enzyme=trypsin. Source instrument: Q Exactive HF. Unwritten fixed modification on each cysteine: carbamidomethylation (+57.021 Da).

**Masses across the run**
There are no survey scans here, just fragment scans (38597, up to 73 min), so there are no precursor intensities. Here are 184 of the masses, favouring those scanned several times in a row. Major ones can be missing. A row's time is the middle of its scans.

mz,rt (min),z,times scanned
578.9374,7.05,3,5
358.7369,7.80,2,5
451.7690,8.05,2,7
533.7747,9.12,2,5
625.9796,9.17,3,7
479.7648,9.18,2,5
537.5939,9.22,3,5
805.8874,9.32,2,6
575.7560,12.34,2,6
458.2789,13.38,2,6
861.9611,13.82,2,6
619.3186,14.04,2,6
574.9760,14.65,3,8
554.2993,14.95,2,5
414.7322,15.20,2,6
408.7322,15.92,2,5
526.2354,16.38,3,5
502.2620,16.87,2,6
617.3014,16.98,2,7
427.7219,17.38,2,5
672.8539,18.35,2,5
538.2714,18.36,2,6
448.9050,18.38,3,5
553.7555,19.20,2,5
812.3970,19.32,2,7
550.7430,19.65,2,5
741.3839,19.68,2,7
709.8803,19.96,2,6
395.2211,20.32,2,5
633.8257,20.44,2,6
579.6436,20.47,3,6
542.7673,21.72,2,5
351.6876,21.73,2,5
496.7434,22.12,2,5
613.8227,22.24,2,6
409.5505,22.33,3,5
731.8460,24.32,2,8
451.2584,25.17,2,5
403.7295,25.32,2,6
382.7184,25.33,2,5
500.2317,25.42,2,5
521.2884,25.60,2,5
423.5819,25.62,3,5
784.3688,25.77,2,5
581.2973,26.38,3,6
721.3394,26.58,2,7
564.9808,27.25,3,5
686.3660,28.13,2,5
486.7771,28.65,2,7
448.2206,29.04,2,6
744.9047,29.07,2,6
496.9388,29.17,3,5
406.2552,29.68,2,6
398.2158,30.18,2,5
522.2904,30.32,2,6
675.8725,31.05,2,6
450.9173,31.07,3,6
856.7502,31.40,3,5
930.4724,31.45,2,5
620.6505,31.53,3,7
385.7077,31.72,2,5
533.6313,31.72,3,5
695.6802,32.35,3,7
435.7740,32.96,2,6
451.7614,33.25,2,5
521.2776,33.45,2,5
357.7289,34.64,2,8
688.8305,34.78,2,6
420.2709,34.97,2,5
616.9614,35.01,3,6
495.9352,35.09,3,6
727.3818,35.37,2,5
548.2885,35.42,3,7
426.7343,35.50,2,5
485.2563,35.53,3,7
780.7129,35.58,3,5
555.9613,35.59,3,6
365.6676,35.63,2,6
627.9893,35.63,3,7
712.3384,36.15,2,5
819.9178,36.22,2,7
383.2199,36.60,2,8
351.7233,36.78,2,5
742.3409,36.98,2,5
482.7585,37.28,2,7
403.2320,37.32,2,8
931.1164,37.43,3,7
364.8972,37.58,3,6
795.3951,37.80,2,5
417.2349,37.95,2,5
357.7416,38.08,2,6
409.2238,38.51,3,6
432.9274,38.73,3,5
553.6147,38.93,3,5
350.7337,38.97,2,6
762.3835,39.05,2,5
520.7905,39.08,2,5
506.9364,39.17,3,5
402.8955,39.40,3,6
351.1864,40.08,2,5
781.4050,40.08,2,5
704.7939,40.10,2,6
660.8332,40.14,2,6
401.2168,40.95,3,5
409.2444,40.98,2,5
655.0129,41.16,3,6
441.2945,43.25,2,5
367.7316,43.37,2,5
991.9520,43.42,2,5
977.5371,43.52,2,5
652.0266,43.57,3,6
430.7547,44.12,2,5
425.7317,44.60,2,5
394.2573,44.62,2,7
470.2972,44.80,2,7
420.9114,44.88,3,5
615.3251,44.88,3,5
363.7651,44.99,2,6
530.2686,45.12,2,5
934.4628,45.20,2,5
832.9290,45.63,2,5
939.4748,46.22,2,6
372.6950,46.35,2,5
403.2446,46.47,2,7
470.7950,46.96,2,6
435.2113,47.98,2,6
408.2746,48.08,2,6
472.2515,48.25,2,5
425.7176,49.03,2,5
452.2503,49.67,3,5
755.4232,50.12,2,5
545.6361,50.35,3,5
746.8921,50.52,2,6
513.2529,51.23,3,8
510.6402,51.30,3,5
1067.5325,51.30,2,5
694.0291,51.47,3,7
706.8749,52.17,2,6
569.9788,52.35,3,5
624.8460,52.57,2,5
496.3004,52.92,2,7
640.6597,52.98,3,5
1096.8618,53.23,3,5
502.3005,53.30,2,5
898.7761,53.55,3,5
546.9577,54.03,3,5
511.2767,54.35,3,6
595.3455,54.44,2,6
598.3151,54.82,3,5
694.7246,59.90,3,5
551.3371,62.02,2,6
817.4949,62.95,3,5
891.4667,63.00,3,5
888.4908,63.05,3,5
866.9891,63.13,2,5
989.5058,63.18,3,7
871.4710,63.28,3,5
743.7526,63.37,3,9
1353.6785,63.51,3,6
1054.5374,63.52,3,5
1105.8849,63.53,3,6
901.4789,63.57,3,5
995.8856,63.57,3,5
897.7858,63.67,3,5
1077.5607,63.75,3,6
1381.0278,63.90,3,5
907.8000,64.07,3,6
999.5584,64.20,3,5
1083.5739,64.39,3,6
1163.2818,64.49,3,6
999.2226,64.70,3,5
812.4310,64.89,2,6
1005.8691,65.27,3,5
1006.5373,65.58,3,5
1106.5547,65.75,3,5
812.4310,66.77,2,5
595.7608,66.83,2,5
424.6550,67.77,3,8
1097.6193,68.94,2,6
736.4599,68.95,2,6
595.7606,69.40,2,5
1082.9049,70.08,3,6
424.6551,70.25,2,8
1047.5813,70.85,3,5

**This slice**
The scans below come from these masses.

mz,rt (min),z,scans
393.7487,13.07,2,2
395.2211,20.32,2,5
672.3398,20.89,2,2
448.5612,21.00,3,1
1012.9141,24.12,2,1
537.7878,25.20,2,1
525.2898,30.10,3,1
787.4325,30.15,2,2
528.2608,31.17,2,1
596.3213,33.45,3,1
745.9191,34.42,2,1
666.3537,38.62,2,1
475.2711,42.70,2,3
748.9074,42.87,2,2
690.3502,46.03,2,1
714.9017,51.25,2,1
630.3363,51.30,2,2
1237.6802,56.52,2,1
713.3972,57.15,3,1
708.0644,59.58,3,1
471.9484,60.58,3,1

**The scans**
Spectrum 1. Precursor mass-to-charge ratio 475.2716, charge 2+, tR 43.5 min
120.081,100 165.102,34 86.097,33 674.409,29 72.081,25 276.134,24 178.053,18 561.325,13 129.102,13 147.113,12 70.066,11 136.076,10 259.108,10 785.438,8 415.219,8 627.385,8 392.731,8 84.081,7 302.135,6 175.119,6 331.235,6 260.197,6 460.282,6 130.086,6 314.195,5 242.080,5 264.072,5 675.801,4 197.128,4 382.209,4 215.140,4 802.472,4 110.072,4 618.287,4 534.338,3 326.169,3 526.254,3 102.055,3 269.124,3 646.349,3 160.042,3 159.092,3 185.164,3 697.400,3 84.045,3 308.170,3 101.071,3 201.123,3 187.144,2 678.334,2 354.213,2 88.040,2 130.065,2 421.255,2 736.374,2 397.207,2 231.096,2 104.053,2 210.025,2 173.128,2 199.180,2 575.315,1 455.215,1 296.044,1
Call: FQITEALK
Match confidence: 99%
Alternative assignments: n/a
Ion assignments:
- immonium E-H2O, 84.045
- immonium K-NH3, 84.081
- immonium L/I, 86.097
- immonium Q, 101.071
- immonium E, 102.055
- immonium F, 120.081
- y(1)-H2O, 129.102
- y(1)-NH3, 130.086
- y(1), 147.113
- IT-CO internal, 187.144
- IT-H2O internal, 197.128
- IT internal, 215.140
- TE internal, 231.096
- b(2)-NH3, 259.108
- y(2), 260.197
- b(2), 276.134
- TEA internal, 302.135
- y(3), 331.235
- y(7)-H2O 2+, 392.731
- ITEA internal, 415.219
- y(4), 460.282
- y(5), 561.325
- y(6), 674.409
- y(7)-NH3, 785.438
- y(7), 802.472

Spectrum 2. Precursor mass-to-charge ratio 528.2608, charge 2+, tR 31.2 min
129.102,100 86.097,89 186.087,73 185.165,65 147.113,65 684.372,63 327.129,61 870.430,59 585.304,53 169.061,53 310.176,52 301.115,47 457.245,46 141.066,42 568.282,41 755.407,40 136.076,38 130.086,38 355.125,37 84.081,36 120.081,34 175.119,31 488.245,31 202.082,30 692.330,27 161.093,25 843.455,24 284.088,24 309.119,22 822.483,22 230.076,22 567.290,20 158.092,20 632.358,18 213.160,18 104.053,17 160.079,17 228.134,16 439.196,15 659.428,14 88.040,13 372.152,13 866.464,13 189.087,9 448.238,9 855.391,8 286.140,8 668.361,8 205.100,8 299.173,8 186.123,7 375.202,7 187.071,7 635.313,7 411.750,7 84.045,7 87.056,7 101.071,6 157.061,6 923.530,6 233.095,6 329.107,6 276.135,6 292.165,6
Call: ANDAVQFYK
Match confidence: 99%
Alternative assignments: n/a
Ion assignments:
- immonium Q-NH3, 84.045
- immonium K-NH3, 84.081
- immonium N, 87.056
- immonium D, 88.040
- immonium Q, 101.071
- immonium F, 120.081
- y(1)-H2O, 129.102
- y(1)-NH3, 130.086
- immonium Y, 136.076
- y(1), 147.113
- a(2), 158.092
- b(2)-NH3, 169.061
- b(2), 186.087
- DA internal, 187.071
- ND-CO internal, 202.082
- VQ internal, 228.134
- ND internal, 230.076
- QF internal, 276.135
- b(3)-NH3, 284.088
- DAV internal, 286.140
- y(2)-H2O, 292.165
- AVQ internal, 299.173
- b(3), 301.115
- y(2), 310.176
- b(4)-NH3, 355.125
- b(4), 372.152
- VQF internal, 375.202
- QFY internal, 439.196
- y(3), 457.245
- y(4)-H2O, 567.290
- y(4)-NH3, 568.282
- y(4), 585.304
- y(5), 684.372
- y(6), 755.407
- y(7), 870.430

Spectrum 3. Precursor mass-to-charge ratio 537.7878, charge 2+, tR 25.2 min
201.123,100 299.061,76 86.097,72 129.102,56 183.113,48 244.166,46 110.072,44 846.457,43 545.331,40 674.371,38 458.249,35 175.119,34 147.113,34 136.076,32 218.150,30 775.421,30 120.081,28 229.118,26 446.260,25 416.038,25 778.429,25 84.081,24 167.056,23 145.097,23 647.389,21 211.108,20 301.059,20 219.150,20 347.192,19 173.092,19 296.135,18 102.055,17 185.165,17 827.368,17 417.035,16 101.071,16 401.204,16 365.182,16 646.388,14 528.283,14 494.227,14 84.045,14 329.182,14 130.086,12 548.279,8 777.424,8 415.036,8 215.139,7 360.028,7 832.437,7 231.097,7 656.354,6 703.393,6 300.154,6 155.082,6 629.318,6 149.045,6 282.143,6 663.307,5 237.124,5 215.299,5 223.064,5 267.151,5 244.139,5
Call: SLEAEVVEAK
Match confidence: 98%
Alternative assignments: n/a
Ion assignments:
- immonium E-H2O, 84.045
- immonium K-NH3, 84.081
- immonium L/I, 86.097
- immonium E, 102.055
- y(1)-H2O, 129.102
- y(1)-NH3, 130.086
- y(1), 147.113
- b(2)-H2O, 183.113
- b(2), 201.123
- y(2), 218.150
- AEV-H2O internal, 282.143
- AEV internal, 300.154
- y(3)-H2O, 329.182
- y(3), 347.192
- b(4), 401.204
- y(4), 446.260
- y(5), 545.331
- b(6), 629.318
- y(6)-H2O, 656.354
- y(6), 674.371

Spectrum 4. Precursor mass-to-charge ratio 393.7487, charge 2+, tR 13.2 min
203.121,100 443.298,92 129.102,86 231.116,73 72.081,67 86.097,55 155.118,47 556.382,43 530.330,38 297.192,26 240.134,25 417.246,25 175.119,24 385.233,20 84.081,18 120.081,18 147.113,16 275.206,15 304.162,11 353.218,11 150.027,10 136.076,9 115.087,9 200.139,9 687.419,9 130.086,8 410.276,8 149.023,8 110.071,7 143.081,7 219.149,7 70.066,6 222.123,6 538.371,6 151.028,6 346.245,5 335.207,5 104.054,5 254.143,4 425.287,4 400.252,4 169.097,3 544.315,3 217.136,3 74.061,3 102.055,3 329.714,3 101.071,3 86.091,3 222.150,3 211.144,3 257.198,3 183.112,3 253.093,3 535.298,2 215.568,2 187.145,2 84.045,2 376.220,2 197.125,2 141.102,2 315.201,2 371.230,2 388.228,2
Call: VMIPAKK
Match confidence: 98%
Alternative assignments: n/a
Ion assignments:
- immonium P, 70.066
- immonium V, 72.081
- immonium K-NH3, 84.081
- immonium L/I, 86.097
- immonium M, 104.054
- y(1)-H2O, 129.102
- y(1)-NH3, 130.086
- PA-CO internal, 141.102
- y(1), 147.113
- PA internal, 169.097
- AK internal, 200.139
- a(2), 203.121
- IP internal, 211.144
- y(4) 2+, 222.150
- b(2), 231.116
- y(2)-H2O, 257.198
- y(2), 275.206
- PAK internal, 297.192
- y(3), 346.245
- prec-NH3 2+, 385.233
- IPAK internal, 410.276
- y(4)-H2O, 425.287
- y(4), 443.298
- y(5), 556.382
- y(6), 687.419

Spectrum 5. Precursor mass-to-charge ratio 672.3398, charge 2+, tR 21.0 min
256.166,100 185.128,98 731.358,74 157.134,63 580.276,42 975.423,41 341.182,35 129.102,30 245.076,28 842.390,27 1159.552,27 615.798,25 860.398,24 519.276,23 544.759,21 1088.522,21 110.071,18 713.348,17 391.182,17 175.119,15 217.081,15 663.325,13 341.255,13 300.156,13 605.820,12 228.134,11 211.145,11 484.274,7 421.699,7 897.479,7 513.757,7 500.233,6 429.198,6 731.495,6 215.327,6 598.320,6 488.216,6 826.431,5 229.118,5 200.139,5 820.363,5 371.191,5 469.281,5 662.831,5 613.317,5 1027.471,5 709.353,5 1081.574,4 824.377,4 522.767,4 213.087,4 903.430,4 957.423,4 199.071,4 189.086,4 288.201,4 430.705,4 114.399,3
Call: LAALDEPDKKED
Match confidence: 99%
Alternative assignments: n/a
Ion assignments:
- a(2), 157.134
- b(2), 185.128
- PD internal, 213.087
- LD internal, 229.118
- y(2)-H2O, 245.076
- b(3), 256.166
- ALD internal, 300.156
- PDK internal, 341.182
- AALD internal, 371.191
- y(3), 391.182
- y(7)-H2O 2+, 421.699
- ALDE internal, 429.198
- y(7) 2+, 430.705
- b(5), 484.274
- y(8) 2+, 488.216
- y(4), 519.276
- y(9) 2+, 544.759
- y(10) 2+, 580.276
- PDKKE internal, 598.320
- b(11) 2+, 605.820
- b(6), 613.317
- y(11) 2+, 615.798
- prec-H2O 2+, 663.325
- y(6)-H2O, 713.348
- y(6), 731.358
- y(7)-H2O, 842.390
- y(7), 860.398
- y(8)-H2O, 957.423
- y(8), 975.423
- b(10), 1081.574
- y(9), 1088.522
- y(10), 1159.552

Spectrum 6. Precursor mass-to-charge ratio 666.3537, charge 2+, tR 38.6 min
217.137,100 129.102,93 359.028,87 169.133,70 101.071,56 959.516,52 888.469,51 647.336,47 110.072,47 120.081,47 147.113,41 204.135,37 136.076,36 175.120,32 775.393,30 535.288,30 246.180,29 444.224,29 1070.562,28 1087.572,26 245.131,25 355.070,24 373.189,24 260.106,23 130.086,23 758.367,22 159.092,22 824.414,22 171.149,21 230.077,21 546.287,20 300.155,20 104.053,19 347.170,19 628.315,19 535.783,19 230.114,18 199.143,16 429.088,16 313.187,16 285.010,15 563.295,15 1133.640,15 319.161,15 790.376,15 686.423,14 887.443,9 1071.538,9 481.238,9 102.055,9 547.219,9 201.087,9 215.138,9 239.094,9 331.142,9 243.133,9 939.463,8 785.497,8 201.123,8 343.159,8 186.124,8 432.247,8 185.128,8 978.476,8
Call: IMQALQTNLDGK
Match confidence: 99%
Alternative assignments: n/a
Ion assignments:
- immonium Q, 101.071
- immonium M, 104.053
- y(1)-H2O, 129.102
- y(1)-NH3, 130.086
- y(1), 147.113
- y(2)-H2O, 186.124
- y(2), 204.135
- a(2), 217.137
- b(2), 245.131
- QAL internal, 313.187
- y(3), 319.161
- MQA internal, 331.142
- NLD internal, 343.159
- b(3), 373.189
- y(4), 432.247
- b(4), 444.224
- y(10)-H2O 2+, 535.288
- y(10)-NH3 2+, 535.783
- y(5), 546.287
- y(6), 647.336
- y(7)-NH3, 758.367
- y(7), 775.393
- y(8), 888.469
- y(9), 959.516
- y(10)-NH3, 1070.562
- y(10), 1087.572

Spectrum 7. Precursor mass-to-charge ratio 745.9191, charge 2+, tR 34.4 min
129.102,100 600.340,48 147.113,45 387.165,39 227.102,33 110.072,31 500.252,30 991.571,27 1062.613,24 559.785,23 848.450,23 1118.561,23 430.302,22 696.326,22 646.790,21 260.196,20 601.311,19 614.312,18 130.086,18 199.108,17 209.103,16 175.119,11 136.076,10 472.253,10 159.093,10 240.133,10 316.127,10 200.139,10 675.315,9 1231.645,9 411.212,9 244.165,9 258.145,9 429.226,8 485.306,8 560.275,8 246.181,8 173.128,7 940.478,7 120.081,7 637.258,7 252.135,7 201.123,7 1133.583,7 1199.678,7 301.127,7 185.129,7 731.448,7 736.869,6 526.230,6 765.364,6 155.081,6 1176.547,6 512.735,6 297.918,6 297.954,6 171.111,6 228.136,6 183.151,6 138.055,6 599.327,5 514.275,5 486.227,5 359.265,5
Call: KYHAFLASEAIIK
Match confidence: 85%
Alternative assignments: n/a
Ion assignments:
- immonium H, 110.072
- immonium F, 120.081
- y(1)-H2O, 129.102
- y(1)-NH3, 130.086
- immonium Y, 136.076
- y(1), 147.113
- y(2), 260.196
- b(3)-H2O, 411.212
- b(3), 429.226
- b(10) 2+, 559.785
- y(11) 2+, 600.340
- y(9), 991.571
- y(10), 1062.613
- b(10), 1118.561
- y(11), 1199.678
- b(11), 1231.645

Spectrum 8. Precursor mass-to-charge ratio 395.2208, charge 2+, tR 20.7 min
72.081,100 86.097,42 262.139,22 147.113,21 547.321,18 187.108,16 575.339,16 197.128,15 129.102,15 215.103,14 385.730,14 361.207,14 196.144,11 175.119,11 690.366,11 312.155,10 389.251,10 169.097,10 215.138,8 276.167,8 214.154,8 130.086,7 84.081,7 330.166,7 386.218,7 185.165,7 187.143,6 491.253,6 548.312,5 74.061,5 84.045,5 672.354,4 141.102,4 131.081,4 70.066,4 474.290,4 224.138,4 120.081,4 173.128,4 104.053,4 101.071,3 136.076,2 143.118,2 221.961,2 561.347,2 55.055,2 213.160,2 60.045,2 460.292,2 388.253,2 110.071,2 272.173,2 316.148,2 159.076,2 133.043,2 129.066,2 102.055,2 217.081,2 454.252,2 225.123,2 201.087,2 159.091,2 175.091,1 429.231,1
Call: VDTLVDK
Match confidence: 99%
Alternative assignments: n/a
Ion assignments:
- immonium V, 72.081
- immonium T, 74.061
- immonium K-NH3, 84.081
- immonium L/I, 86.097
- y(1)-H2O, 129.102
- y(1)-NH3, 130.086
- y(1), 147.113
- LV-CO internal, 185.165
- a(2), 187.108
- TL-CO internal, 187.143
- TL-H2O internal, 197.128
- LV internal, 213.160
- b(2), 215.103
- TL internal, 215.138
- DT internal, 217.081
- y(2), 262.139
- DTL-H2O internal, 312.155
- b(3), 316.148
- DTL internal, 330.166
- y(3), 361.207
- prec-H2O 2+, 386.218
- b(4), 429.231
- y(4), 474.290
- y(5), 575.339
- y(6)-H2O, 672.354
- y(6), 690.366

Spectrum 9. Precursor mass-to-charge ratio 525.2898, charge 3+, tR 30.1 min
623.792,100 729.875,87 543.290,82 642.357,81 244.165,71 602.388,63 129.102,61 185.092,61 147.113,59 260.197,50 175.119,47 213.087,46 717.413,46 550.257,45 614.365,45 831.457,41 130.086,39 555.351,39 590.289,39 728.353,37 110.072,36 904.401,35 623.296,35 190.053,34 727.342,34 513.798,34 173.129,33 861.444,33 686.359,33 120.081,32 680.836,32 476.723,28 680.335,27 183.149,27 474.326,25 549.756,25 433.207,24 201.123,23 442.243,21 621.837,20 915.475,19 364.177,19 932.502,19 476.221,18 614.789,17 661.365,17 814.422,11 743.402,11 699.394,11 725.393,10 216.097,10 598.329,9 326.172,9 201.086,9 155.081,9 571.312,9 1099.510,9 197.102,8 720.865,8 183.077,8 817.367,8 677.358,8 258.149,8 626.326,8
Call: GREVTVTNDGATILK
Match confidence: 99%
Alternative assignments: n/a
Ion assignments:
- y(1)-H2O, 129.102
- y(1)-NH3, 130.086
- y(1), 147.113
- b(2)-NH3, 197.102
- y(2), 260.197
- b(4), 442.243
- y(4), 474.326
- b(5), 543.290
- y(6), 602.388
- a(6), 614.365
- b(6), 642.357
- y(7)-H2O, 699.394
- y(7), 717.413
- b(7)-H2O, 725.393
- b(7), 743.402
- y(8)-NH3, 814.422
- y(8), 831.457
- y(9)-NH3, 915.475
- y(9), 932.502

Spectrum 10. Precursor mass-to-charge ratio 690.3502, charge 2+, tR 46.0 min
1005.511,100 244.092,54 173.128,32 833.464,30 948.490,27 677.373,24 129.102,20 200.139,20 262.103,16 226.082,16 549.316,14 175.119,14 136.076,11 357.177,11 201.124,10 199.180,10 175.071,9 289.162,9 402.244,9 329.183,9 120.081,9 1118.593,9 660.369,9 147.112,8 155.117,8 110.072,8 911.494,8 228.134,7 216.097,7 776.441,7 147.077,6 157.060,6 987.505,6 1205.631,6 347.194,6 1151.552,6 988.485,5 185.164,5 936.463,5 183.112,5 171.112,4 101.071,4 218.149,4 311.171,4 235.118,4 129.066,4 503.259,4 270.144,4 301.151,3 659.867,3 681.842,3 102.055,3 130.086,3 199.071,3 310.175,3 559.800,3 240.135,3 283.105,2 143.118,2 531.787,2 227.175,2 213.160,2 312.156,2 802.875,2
Call: SSSIGDGVQFLNR
Match confidence: 99%
Alternative assignments: n/a
Ion assignments:
- immonium Q, 101.071
- immonium F, 120.081
- IG-CO internal, 143.118
- a(2), 147.077
- b(2)-H2O, 157.060
- IG internal, 171.112
- SI-CO internal, 173.128
- b(2), 175.071
- y(1), 175.119
- SI-H2O internal, 183.112
- VQ-CO internal, 200.139
- SI internal, 201.124
- VQ internal, 228.134
- b(3)-H2O, 244.092
- b(3), 262.103
- y(2), 289.162
- b(4)-H2O, 357.177
- y(3), 402.244
- y(9) 2+, 503.259
- y(4), 549.316
- y(10) 2+, 559.800
- y(5), 677.373
- prec-NH3 2+, 681.842
- y(6), 776.441
- y(7), 833.464
- y(8), 948.490
- y(9)-H2O, 987.505
- y(9)-NH3, 988.485
- y(9), 1005.511
- y(10), 1118.593
- y(11), 1205.631

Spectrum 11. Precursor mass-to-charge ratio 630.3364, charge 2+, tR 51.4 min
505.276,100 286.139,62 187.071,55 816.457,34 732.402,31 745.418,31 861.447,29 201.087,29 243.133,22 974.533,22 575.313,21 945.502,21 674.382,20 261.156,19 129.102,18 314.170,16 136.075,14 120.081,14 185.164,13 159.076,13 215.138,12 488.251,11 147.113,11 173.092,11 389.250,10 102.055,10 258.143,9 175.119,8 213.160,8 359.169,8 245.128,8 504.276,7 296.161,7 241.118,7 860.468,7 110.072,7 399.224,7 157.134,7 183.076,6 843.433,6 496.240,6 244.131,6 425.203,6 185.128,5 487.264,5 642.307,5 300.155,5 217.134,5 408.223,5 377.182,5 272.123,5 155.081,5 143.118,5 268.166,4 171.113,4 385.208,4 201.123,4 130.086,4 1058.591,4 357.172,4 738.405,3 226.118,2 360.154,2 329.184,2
Call: DAVLEGGIPFNK
Match confidence: 99%
Alternative assignments: n/a
Ion assignments:
- immonium E, 102.055
- immonium F, 120.081
- y(1)-H2O, 129.102
- y(1)-NH3, 130.086
- AV-CO internal, 143.118
- y(1), 147.113
- a(2), 159.076
- AV internal, 171.113
- VL-CO internal, 185.164
- b(2), 187.071
- VL internal, 213.160
- LE-CO internal, 215.138
- PF-CO internal, 217.134
- LE internal, 243.133
- y(2)-NH3, 244.131
- PF internal, 245.128
- a(3), 258.143
- y(2), 261.156
- GIP internal, 268.166
- b(3), 286.139
- LEG internal, 300.155
- PFN internal, 359.169
- b(4), 399.224
- y(3), 408.223
- y(4)-H2O, 487.264
- y(4)-NH3, 488.251
- y(4), 505.276
- b(7), 642.307
- y(7), 732.402
- y(8)-H2O, 843.433
- y(8), 861.447
- y(9), 974.533

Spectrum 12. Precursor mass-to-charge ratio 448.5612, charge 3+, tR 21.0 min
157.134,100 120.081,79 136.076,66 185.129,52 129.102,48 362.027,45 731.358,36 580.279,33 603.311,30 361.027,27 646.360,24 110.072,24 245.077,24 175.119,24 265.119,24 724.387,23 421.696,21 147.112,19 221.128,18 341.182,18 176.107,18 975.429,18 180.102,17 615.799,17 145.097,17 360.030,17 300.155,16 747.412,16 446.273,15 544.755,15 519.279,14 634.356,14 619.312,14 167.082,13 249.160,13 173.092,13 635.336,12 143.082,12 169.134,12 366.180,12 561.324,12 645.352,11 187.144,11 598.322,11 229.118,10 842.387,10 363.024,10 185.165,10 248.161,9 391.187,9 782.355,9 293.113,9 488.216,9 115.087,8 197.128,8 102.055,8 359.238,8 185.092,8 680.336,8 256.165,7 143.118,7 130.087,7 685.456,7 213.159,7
The same neutral mass as scan 5, in a different charge state and at about the same time. Shared peaks include that scan's y(3), y(4), y(6), y(8), y(8) 2+, y(9) 2+, y(10) 2+ and y(11) 2+.
Call: LAALDEPDKKED
Match confidence: 99%
Alternative assignments: n/a
Ion assignments:
- immonium E, 102.055
- a(2), 157.134
- b(2), 185.129
- y(2)-H2O, 245.077
- b(3), 256.165
- ALD internal, 300.155
- PDK internal, 341.182
- y(6) 2+, 366.180
- y(3), 391.187
- y(7)-H2O 2+, 421.696
- y(8) 2+, 488.216
- y(4), 519.279
- y(9) 2+, 544.755
- y(10) 2+, 580.279
- PDKKE internal, 598.322
- y(11) 2+, 615.799
- y(6), 731.358
- y(7)-H2O, 842.387
- y(8), 975.429

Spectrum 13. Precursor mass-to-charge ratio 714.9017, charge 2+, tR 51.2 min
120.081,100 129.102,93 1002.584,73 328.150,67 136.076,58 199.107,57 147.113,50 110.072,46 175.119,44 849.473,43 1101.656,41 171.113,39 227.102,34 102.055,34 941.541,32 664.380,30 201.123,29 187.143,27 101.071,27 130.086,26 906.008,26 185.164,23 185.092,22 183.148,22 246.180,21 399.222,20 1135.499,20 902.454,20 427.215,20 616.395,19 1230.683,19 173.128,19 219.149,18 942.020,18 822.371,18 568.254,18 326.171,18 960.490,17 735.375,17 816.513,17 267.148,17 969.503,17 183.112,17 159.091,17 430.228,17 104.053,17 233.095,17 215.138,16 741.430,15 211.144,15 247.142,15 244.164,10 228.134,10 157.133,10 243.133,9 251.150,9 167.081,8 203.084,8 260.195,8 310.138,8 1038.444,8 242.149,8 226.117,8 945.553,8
Call: TPEVGETVSGLLVK
Match confidence: 99%
Alternative assignments: n/a
Ion assignments:
- immonium E, 102.055
- y(1)-H2O, 129.102
- y(1)-NH3, 130.086
- y(1), 147.113
- a(2), 171.113
- b(2), 199.107
- y(2), 246.180
- b(3)-H2O, 310.138
- PEV internal, 326.171
- b(3), 328.150
- a(4), 399.222
- b(4), 427.215
- y(6), 616.395
- y(13) 2+, 664.380
- y(8), 816.513
- y(9), 945.553
- y(10), 1002.584
- y(11), 1101.656
- y(12), 1230.683

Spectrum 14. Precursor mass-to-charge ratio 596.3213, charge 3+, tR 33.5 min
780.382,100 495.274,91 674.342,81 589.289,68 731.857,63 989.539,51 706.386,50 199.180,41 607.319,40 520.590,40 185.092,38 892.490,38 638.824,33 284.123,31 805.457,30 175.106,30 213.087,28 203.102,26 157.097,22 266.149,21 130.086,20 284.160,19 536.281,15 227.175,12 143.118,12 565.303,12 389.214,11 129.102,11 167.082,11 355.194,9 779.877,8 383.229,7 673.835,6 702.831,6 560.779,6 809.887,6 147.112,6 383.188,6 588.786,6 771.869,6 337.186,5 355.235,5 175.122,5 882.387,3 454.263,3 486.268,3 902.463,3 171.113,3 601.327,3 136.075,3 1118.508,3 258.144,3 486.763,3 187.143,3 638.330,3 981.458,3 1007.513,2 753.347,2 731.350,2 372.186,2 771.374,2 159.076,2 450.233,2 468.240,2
Call: LLPDAVGTTCGQRLER as its M+1 isotope
Match confidence: 90%
Alternative assignments: n/a
Ion assignments:
- y(1), 175.122
- a(2), 199.180
- b(2), 227.175
- VGT internal, 258.144
- PDA internal, 284.123
- y(14) 3+, 520.590
- y(9) 2+, 560.779
- y(10) 2+, 589.289
- y(11) 2+, 638.824
- y(12) 2+, 674.342
- y(13) 2+, 731.857
- y(14)-H2O 2+, 771.374
- y(14)-NH3 2+, 771.869
- y(14) 2+, 780.382

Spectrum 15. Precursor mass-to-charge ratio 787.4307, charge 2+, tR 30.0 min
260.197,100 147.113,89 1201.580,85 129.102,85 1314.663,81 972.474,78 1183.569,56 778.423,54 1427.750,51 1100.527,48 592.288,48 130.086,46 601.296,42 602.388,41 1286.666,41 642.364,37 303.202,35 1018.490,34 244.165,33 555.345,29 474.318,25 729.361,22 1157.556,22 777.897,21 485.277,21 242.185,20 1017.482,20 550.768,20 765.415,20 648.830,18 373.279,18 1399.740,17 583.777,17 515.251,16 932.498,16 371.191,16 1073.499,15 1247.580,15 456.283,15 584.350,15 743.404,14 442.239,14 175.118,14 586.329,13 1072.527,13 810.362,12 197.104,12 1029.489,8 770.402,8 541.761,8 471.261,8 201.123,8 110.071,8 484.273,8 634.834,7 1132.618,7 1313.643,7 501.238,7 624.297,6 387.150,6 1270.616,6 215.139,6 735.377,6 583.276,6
The same neutral mass as scan 9, in a different charge state and at about the same time. Shared peaks include that scan's b(4), b(6), b(7), y(1), y(2), y(6) and y(9).
Call: GREVTVTNDGATILK
Match confidence: 99%
Alternative assignments: n/a
Ion assignments:
- y(1)-H2O, 129.102
- y(1)-NH3, 130.086
- y(1), 147.113
- b(2)-NH3, 197.104
- VT internal, 201.123
- TI internal, 215.139
- y(2)-H2O, 242.185
- y(2), 260.197
- y(3), 373.279
- b(4), 442.239
- b(10) 2+, 515.251
- b(11)-H2O 2+, 541.761
- b(11) 2+, 550.768
- b(12)-H2O 2+, 592.288
- b(12) 2+, 601.296
- y(6), 602.388
- b(6), 642.364
- b(13)-H2O 2+, 648.830
- b(7), 743.404
- prec-H2O 2+, 778.423
- y(9), 932.498
- b(9), 972.474
- b(10), 1029.489
- b(11), 1100.527
- y(11), 1132.618
- b(12)-H2O, 1183.569
- b(12), 1201.580
- a(13), 1286.666
- b(13), 1314.663
- b(14), 1427.750

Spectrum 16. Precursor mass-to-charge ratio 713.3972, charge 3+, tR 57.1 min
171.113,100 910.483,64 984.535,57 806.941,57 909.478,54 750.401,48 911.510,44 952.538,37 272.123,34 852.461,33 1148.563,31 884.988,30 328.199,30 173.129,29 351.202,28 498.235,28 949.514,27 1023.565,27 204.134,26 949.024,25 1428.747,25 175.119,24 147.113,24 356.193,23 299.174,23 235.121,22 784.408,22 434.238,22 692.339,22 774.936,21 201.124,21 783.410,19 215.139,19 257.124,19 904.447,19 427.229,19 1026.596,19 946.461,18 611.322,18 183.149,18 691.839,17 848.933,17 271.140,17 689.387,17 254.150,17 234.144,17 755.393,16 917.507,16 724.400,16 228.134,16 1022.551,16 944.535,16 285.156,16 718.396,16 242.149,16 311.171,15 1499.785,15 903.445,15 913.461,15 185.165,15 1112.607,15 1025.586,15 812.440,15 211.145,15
Call: AVAGAGVLAGYDKLQLIM(ox)FGK
Match confidence: 99%
Alternative assignments: n/a
Ion assignments:
- y(1), 147.113
- b(2), 171.113
- y(2), 204.134
- VAG internal, 228.134
- b(3), 242.149
- AGAG internal, 257.124
- GAGV internal, 285.156
- b(4), 299.174
- y(3), 351.202
- b(6), 427.229
- y(4)-CH4SO, 434.238
- y(4), 498.235
- y(5), 611.322
- y(13)-CH4SO 2+, 718.396
- y(6), 724.400
- y(13) 2+, 750.401
- y(14) 2+, 806.941
- y(7), 852.461
- y(16) 2+, 884.988
- y(17)-H2O 2+, 911.510
- y(18) 2+, 949.024
- y(19)-CH4SO 2+, 952.538
- y(19) 2+, 984.535
- y(12), 1428.747
- y(13), 1499.785

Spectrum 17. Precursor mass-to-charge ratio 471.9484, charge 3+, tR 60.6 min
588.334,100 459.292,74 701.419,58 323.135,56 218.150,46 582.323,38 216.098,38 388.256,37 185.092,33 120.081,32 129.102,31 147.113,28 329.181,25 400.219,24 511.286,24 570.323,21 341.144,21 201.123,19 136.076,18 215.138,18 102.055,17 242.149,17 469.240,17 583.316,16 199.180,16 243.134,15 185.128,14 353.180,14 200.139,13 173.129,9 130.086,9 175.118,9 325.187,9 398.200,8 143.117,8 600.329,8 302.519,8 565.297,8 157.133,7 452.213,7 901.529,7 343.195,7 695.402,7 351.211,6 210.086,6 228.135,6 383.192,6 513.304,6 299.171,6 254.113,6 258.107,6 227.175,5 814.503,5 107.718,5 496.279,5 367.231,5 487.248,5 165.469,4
Call: TNVAITLLEAGLAK
Match confidence: 95%
Alternative assignments: n/a
Ion assignments:
- immonium E, 102.055
- y(1)-H2O, 129.102
- y(1)-NH3, 130.086
- y(1), 147.113
- AI-CO internal, 157.133
- AI internal, 185.128
- LL-CO internal, 199.180
- y(2)-H2O, 200.139
- y(2)-NH3, 201.123
- IT internal, 215.138
- b(2), 216.098
- y(2), 218.150
- LL internal, 227.175
- AGL internal, 242.149
- LE internal, 243.134
- EAG internal, 258.107
- y(7) 2+, 351.211
- y(11) 3+, 367.231
- y(4), 388.256
- y(5), 459.292
- y(6)-H2O, 570.323
- b(6)-H2O, 582.323
- y(6), 588.334
- b(6), 600.329
- b(7)-H2O, 695.402
- y(7), 701.419
- y(8), 814.503

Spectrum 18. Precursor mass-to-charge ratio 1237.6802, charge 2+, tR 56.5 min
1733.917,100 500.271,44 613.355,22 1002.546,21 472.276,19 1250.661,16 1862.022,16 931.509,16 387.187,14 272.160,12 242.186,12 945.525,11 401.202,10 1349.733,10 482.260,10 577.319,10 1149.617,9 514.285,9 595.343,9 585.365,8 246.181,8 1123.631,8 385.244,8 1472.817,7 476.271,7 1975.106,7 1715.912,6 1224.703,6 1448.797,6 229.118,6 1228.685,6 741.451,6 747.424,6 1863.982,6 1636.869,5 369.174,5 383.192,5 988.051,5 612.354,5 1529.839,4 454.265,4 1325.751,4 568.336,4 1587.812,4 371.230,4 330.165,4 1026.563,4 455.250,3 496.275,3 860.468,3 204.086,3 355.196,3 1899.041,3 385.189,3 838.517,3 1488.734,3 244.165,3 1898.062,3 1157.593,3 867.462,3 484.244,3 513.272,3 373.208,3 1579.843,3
Call: VETGVLKPGMLVTFGPTGLTTEVK
Match confidence: 55%
Alternative assignments: VETGLVKPGMLVTFGPTGLTTEVK 45%
Ion assignments, assuming the first:
- b(2), 229.118
- y(2), 246.181
- TGL internal, 272.160
- b(3), 330.165
- b(4)-H2O, 369.174
- TGVL internal, 371.230
- TGLT internal, 373.208
- b(4), 387.187
- y(4), 476.271
- y(5), 577.319
- y(7), 747.424
- y(9), 945.525
- y(10), 1002.546
- y(22) 2+, 1123.631
- y(11), 1149.617
- b(12), 1224.703
- prec-H2O 2+, 1228.685
- y(12), 1250.661
- b(13), 1325.751
- y(13), 1349.733
- b(14), 1472.817
- b(15), 1529.839

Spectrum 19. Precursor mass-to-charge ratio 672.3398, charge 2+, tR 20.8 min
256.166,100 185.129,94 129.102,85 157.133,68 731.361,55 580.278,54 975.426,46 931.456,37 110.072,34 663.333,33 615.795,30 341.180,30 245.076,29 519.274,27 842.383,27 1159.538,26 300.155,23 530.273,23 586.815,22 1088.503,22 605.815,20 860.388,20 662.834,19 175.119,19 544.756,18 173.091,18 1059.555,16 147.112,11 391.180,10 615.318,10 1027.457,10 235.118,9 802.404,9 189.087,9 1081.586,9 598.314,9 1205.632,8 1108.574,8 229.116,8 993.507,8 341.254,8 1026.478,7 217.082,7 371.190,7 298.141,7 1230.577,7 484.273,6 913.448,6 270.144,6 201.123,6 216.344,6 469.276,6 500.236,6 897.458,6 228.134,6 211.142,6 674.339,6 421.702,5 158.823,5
Same precursor as scan 5 and at about the same time. The peaks in common include that scan's y(6), y(7), y(8), y(9), y(9) 2+, y(10), y(10) 2+ and y(11) 2+.
Call: LAALDEPDKKED
Match confidence: 99%
Alternative assignments: n/a
Ion assignments:
- a(2), 157.133
- b(2), 185.129
- LD-CO internal, 201.123
- LD internal, 229.116
- y(2)-H2O, 245.076
- b(3), 256.166
- ALD internal, 300.155
- PDK internal, 341.180
- AALD internal, 371.190
- y(3), 391.180
- y(7)-H2O 2+, 421.702
- PDKK internal, 469.276
- b(5), 484.273
- y(4), 519.274
- y(9) 2+, 544.756
- y(10) 2+, 580.278
- PDKKE internal, 598.314
- b(11) 2+, 605.815
- y(11) 2+, 615.795
- prec-H2O 2+, 663.333
- y(6), 731.361
- y(7)-H2O, 842.383
- y(7), 860.388
- y(8), 975.426
- b(10), 1081.586
- y(9), 1088.503
- y(10), 1159.538
- y(11), 1230.577

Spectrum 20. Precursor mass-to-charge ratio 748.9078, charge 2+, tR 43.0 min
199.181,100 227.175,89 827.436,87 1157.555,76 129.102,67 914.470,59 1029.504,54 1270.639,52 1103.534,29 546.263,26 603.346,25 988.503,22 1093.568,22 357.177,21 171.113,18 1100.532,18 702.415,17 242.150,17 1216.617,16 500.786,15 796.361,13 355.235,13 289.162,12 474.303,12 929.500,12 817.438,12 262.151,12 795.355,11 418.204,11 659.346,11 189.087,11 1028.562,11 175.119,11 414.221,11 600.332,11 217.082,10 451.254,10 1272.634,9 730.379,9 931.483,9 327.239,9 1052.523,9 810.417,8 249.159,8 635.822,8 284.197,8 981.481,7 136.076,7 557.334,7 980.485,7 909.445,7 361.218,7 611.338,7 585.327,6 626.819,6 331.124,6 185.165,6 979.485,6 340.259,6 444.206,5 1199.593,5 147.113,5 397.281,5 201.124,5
Call: LILGADSPAIQENR
Match confidence: 99%
Alternative assignments: n/a
Ion assignments:
- LG internal, 171.113
- y(1), 175.119
- a(2), 199.181
- b(2), 227.175
- IQ internal, 242.150
- ILG internal, 284.197
- y(2), 289.162
- GADS internal, 331.124
- b(3), 340.259
- ILGA internal, 355.235
- LGAD internal, 357.177
- b(4), 397.281
- y(7) 2+, 414.221
- y(3), 418.204
- y(4), 546.263
- y(12)-H2O 2+, 626.819
- y(12) 2+, 635.822
- y(5), 659.346
- y(6), 730.379
- y(7)-NH3, 810.417
- y(7), 827.436
- y(8), 914.470
- y(9), 1029.504
- y(10), 1100.532
- y(11), 1157.555
- y(12), 1270.639

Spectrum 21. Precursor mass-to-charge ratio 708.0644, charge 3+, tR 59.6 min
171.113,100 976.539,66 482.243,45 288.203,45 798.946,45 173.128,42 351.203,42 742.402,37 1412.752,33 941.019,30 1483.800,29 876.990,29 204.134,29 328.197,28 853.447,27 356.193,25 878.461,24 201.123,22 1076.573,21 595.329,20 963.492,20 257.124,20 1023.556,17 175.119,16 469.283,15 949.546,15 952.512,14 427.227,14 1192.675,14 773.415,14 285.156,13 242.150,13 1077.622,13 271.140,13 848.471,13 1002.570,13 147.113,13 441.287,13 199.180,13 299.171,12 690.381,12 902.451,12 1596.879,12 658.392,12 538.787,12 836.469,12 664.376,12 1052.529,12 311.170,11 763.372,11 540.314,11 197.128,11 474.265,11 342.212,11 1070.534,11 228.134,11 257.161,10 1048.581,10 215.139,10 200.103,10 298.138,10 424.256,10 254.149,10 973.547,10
Relative to scan 16, this peptide measures about 16.00 Da lighter. Shared peaks include that scan's b(2), b(3), b(4), b(6), y(1), y(2) and y(3). Moved by the same mass: that scan's y(4) to 482.243, y(5) to 595.329, y(7) to 836.469, y(12) to 1412.752, y(13) to 1483.800.
Call: AVAGAGVLAGYDKLQLIMFGK
Match confidence: 99%
Alternative assignments: n/a
Ion assignments:
- y(1), 147.113
- b(2), 171.113
- AGA internal, 200.103
- y(2), 204.134
- VAG internal, 228.134
- b(3), 242.150
- AGAG internal, 257.124
- GAGV internal, 285.156
- b(4), 299.171
- y(3), 351.203
- b(6), 427.227
- y(4), 482.243
- y(5), 595.329
- y(13) 2+, 742.402
- y(14) 2+, 798.946
- y(7), 836.469
- y(15) 2+, 848.471
- y(16) 2+, 876.990
- y(18) 2+, 941.019
- y(8), 949.546
- y(19) 2+, 976.539
- y(10), 1192.675
- y(12), 1412.752
- y(13), 1483.800
- y(14), 1596.879

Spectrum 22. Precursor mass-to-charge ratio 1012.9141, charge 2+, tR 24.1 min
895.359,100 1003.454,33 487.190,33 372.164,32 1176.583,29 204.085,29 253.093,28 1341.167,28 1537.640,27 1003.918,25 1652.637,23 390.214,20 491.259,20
Call: YAHDEESAEDQEETGWK as its M+1 isotope
Match confidence: 45%
Alternative assignments: YAHDEETADDQEETGWK as its M+1 isotope 45%
Ion assignments, assuming the first:
- HD internal, 253.093
- b(3), 372.164
- y(3), 390.214
- b(4), 487.190
- y(4), 491.259
- y(15) 2+, 895.359
- y(13), 1537.640
- y(14), 1652.637

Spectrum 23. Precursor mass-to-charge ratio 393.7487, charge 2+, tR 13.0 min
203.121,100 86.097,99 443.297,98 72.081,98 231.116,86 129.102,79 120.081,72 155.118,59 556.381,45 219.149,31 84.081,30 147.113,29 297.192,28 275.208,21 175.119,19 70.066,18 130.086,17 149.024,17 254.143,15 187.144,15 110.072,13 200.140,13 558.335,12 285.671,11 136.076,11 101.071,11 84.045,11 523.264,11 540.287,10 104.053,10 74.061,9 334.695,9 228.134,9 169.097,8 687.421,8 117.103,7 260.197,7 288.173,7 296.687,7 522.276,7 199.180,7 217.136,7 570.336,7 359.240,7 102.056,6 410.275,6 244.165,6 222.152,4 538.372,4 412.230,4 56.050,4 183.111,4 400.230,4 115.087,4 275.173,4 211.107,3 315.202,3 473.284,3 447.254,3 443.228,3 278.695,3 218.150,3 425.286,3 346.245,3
Same precursor as scan 4 and at about the same time. The peaks in common include that scan's b(2), y(1), y(2), y(3), y(4), y(4) 2+, y(5) and y(6).
Call: VMIPAKK
Match confidence: 95%
Alternative assignments: n/a
Ion assignments:
- immonium P, 70.066
- immonium V, 72.081
- immonium K-NH3, 84.081
- immonium L/I, 86.097
- immonium M, 104.053
- y(1)-H2O, 129.102
- y(1)-NH3, 130.086
- y(1), 147.113
- PA internal, 169.097
- AK internal, 200.140
- a(2), 203.121
- y(4) 2+, 222.152
- b(2), 231.116
- y(2), 275.208
- y(5) 2+, 278.695
- PAK internal, 297.192
- y(3), 346.245
- IPAK internal, 410.275
- y(4)-H2O, 425.286
- y(4), 443.297
- y(5), 556.381
- y(6), 687.421

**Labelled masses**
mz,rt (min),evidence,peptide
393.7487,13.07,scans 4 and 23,VMIPAKK
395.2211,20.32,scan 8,VDTLVDK
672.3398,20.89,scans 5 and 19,LAALDEPDKKED
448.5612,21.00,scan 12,LAALDEPDKKED
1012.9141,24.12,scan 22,YAHDEESAEDQEETGWK as its M+1 isotope (only a guess)
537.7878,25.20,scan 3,SLEAEVVEAK
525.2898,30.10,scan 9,GREVTVTNDGATILK
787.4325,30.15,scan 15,GREVTVTNDGATILK
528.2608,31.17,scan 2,ANDAVQFYK
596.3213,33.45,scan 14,LLPDAVGTTCGQRLER as its M+1 isotope
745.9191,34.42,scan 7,KYHAFLASEAIIK
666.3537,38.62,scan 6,IMQALQTNLDGK
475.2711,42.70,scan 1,FQITEALK
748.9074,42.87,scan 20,LILGADSPAIQENR
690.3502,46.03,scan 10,SSSIGDGVQFLNR
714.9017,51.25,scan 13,TPEVGETVSGLLVK
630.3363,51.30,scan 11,DAVLEGGIPFNK
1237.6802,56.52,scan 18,VETGVLKPGMLVTFGPTGLTTEVK (uncertain)
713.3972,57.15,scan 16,AVAGAGVLAGYDKLQLIM(ox)FGK
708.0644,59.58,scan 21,AVAGAGVLAGYDKLQLIMFGK
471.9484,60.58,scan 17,TNVAITLLEAGLAK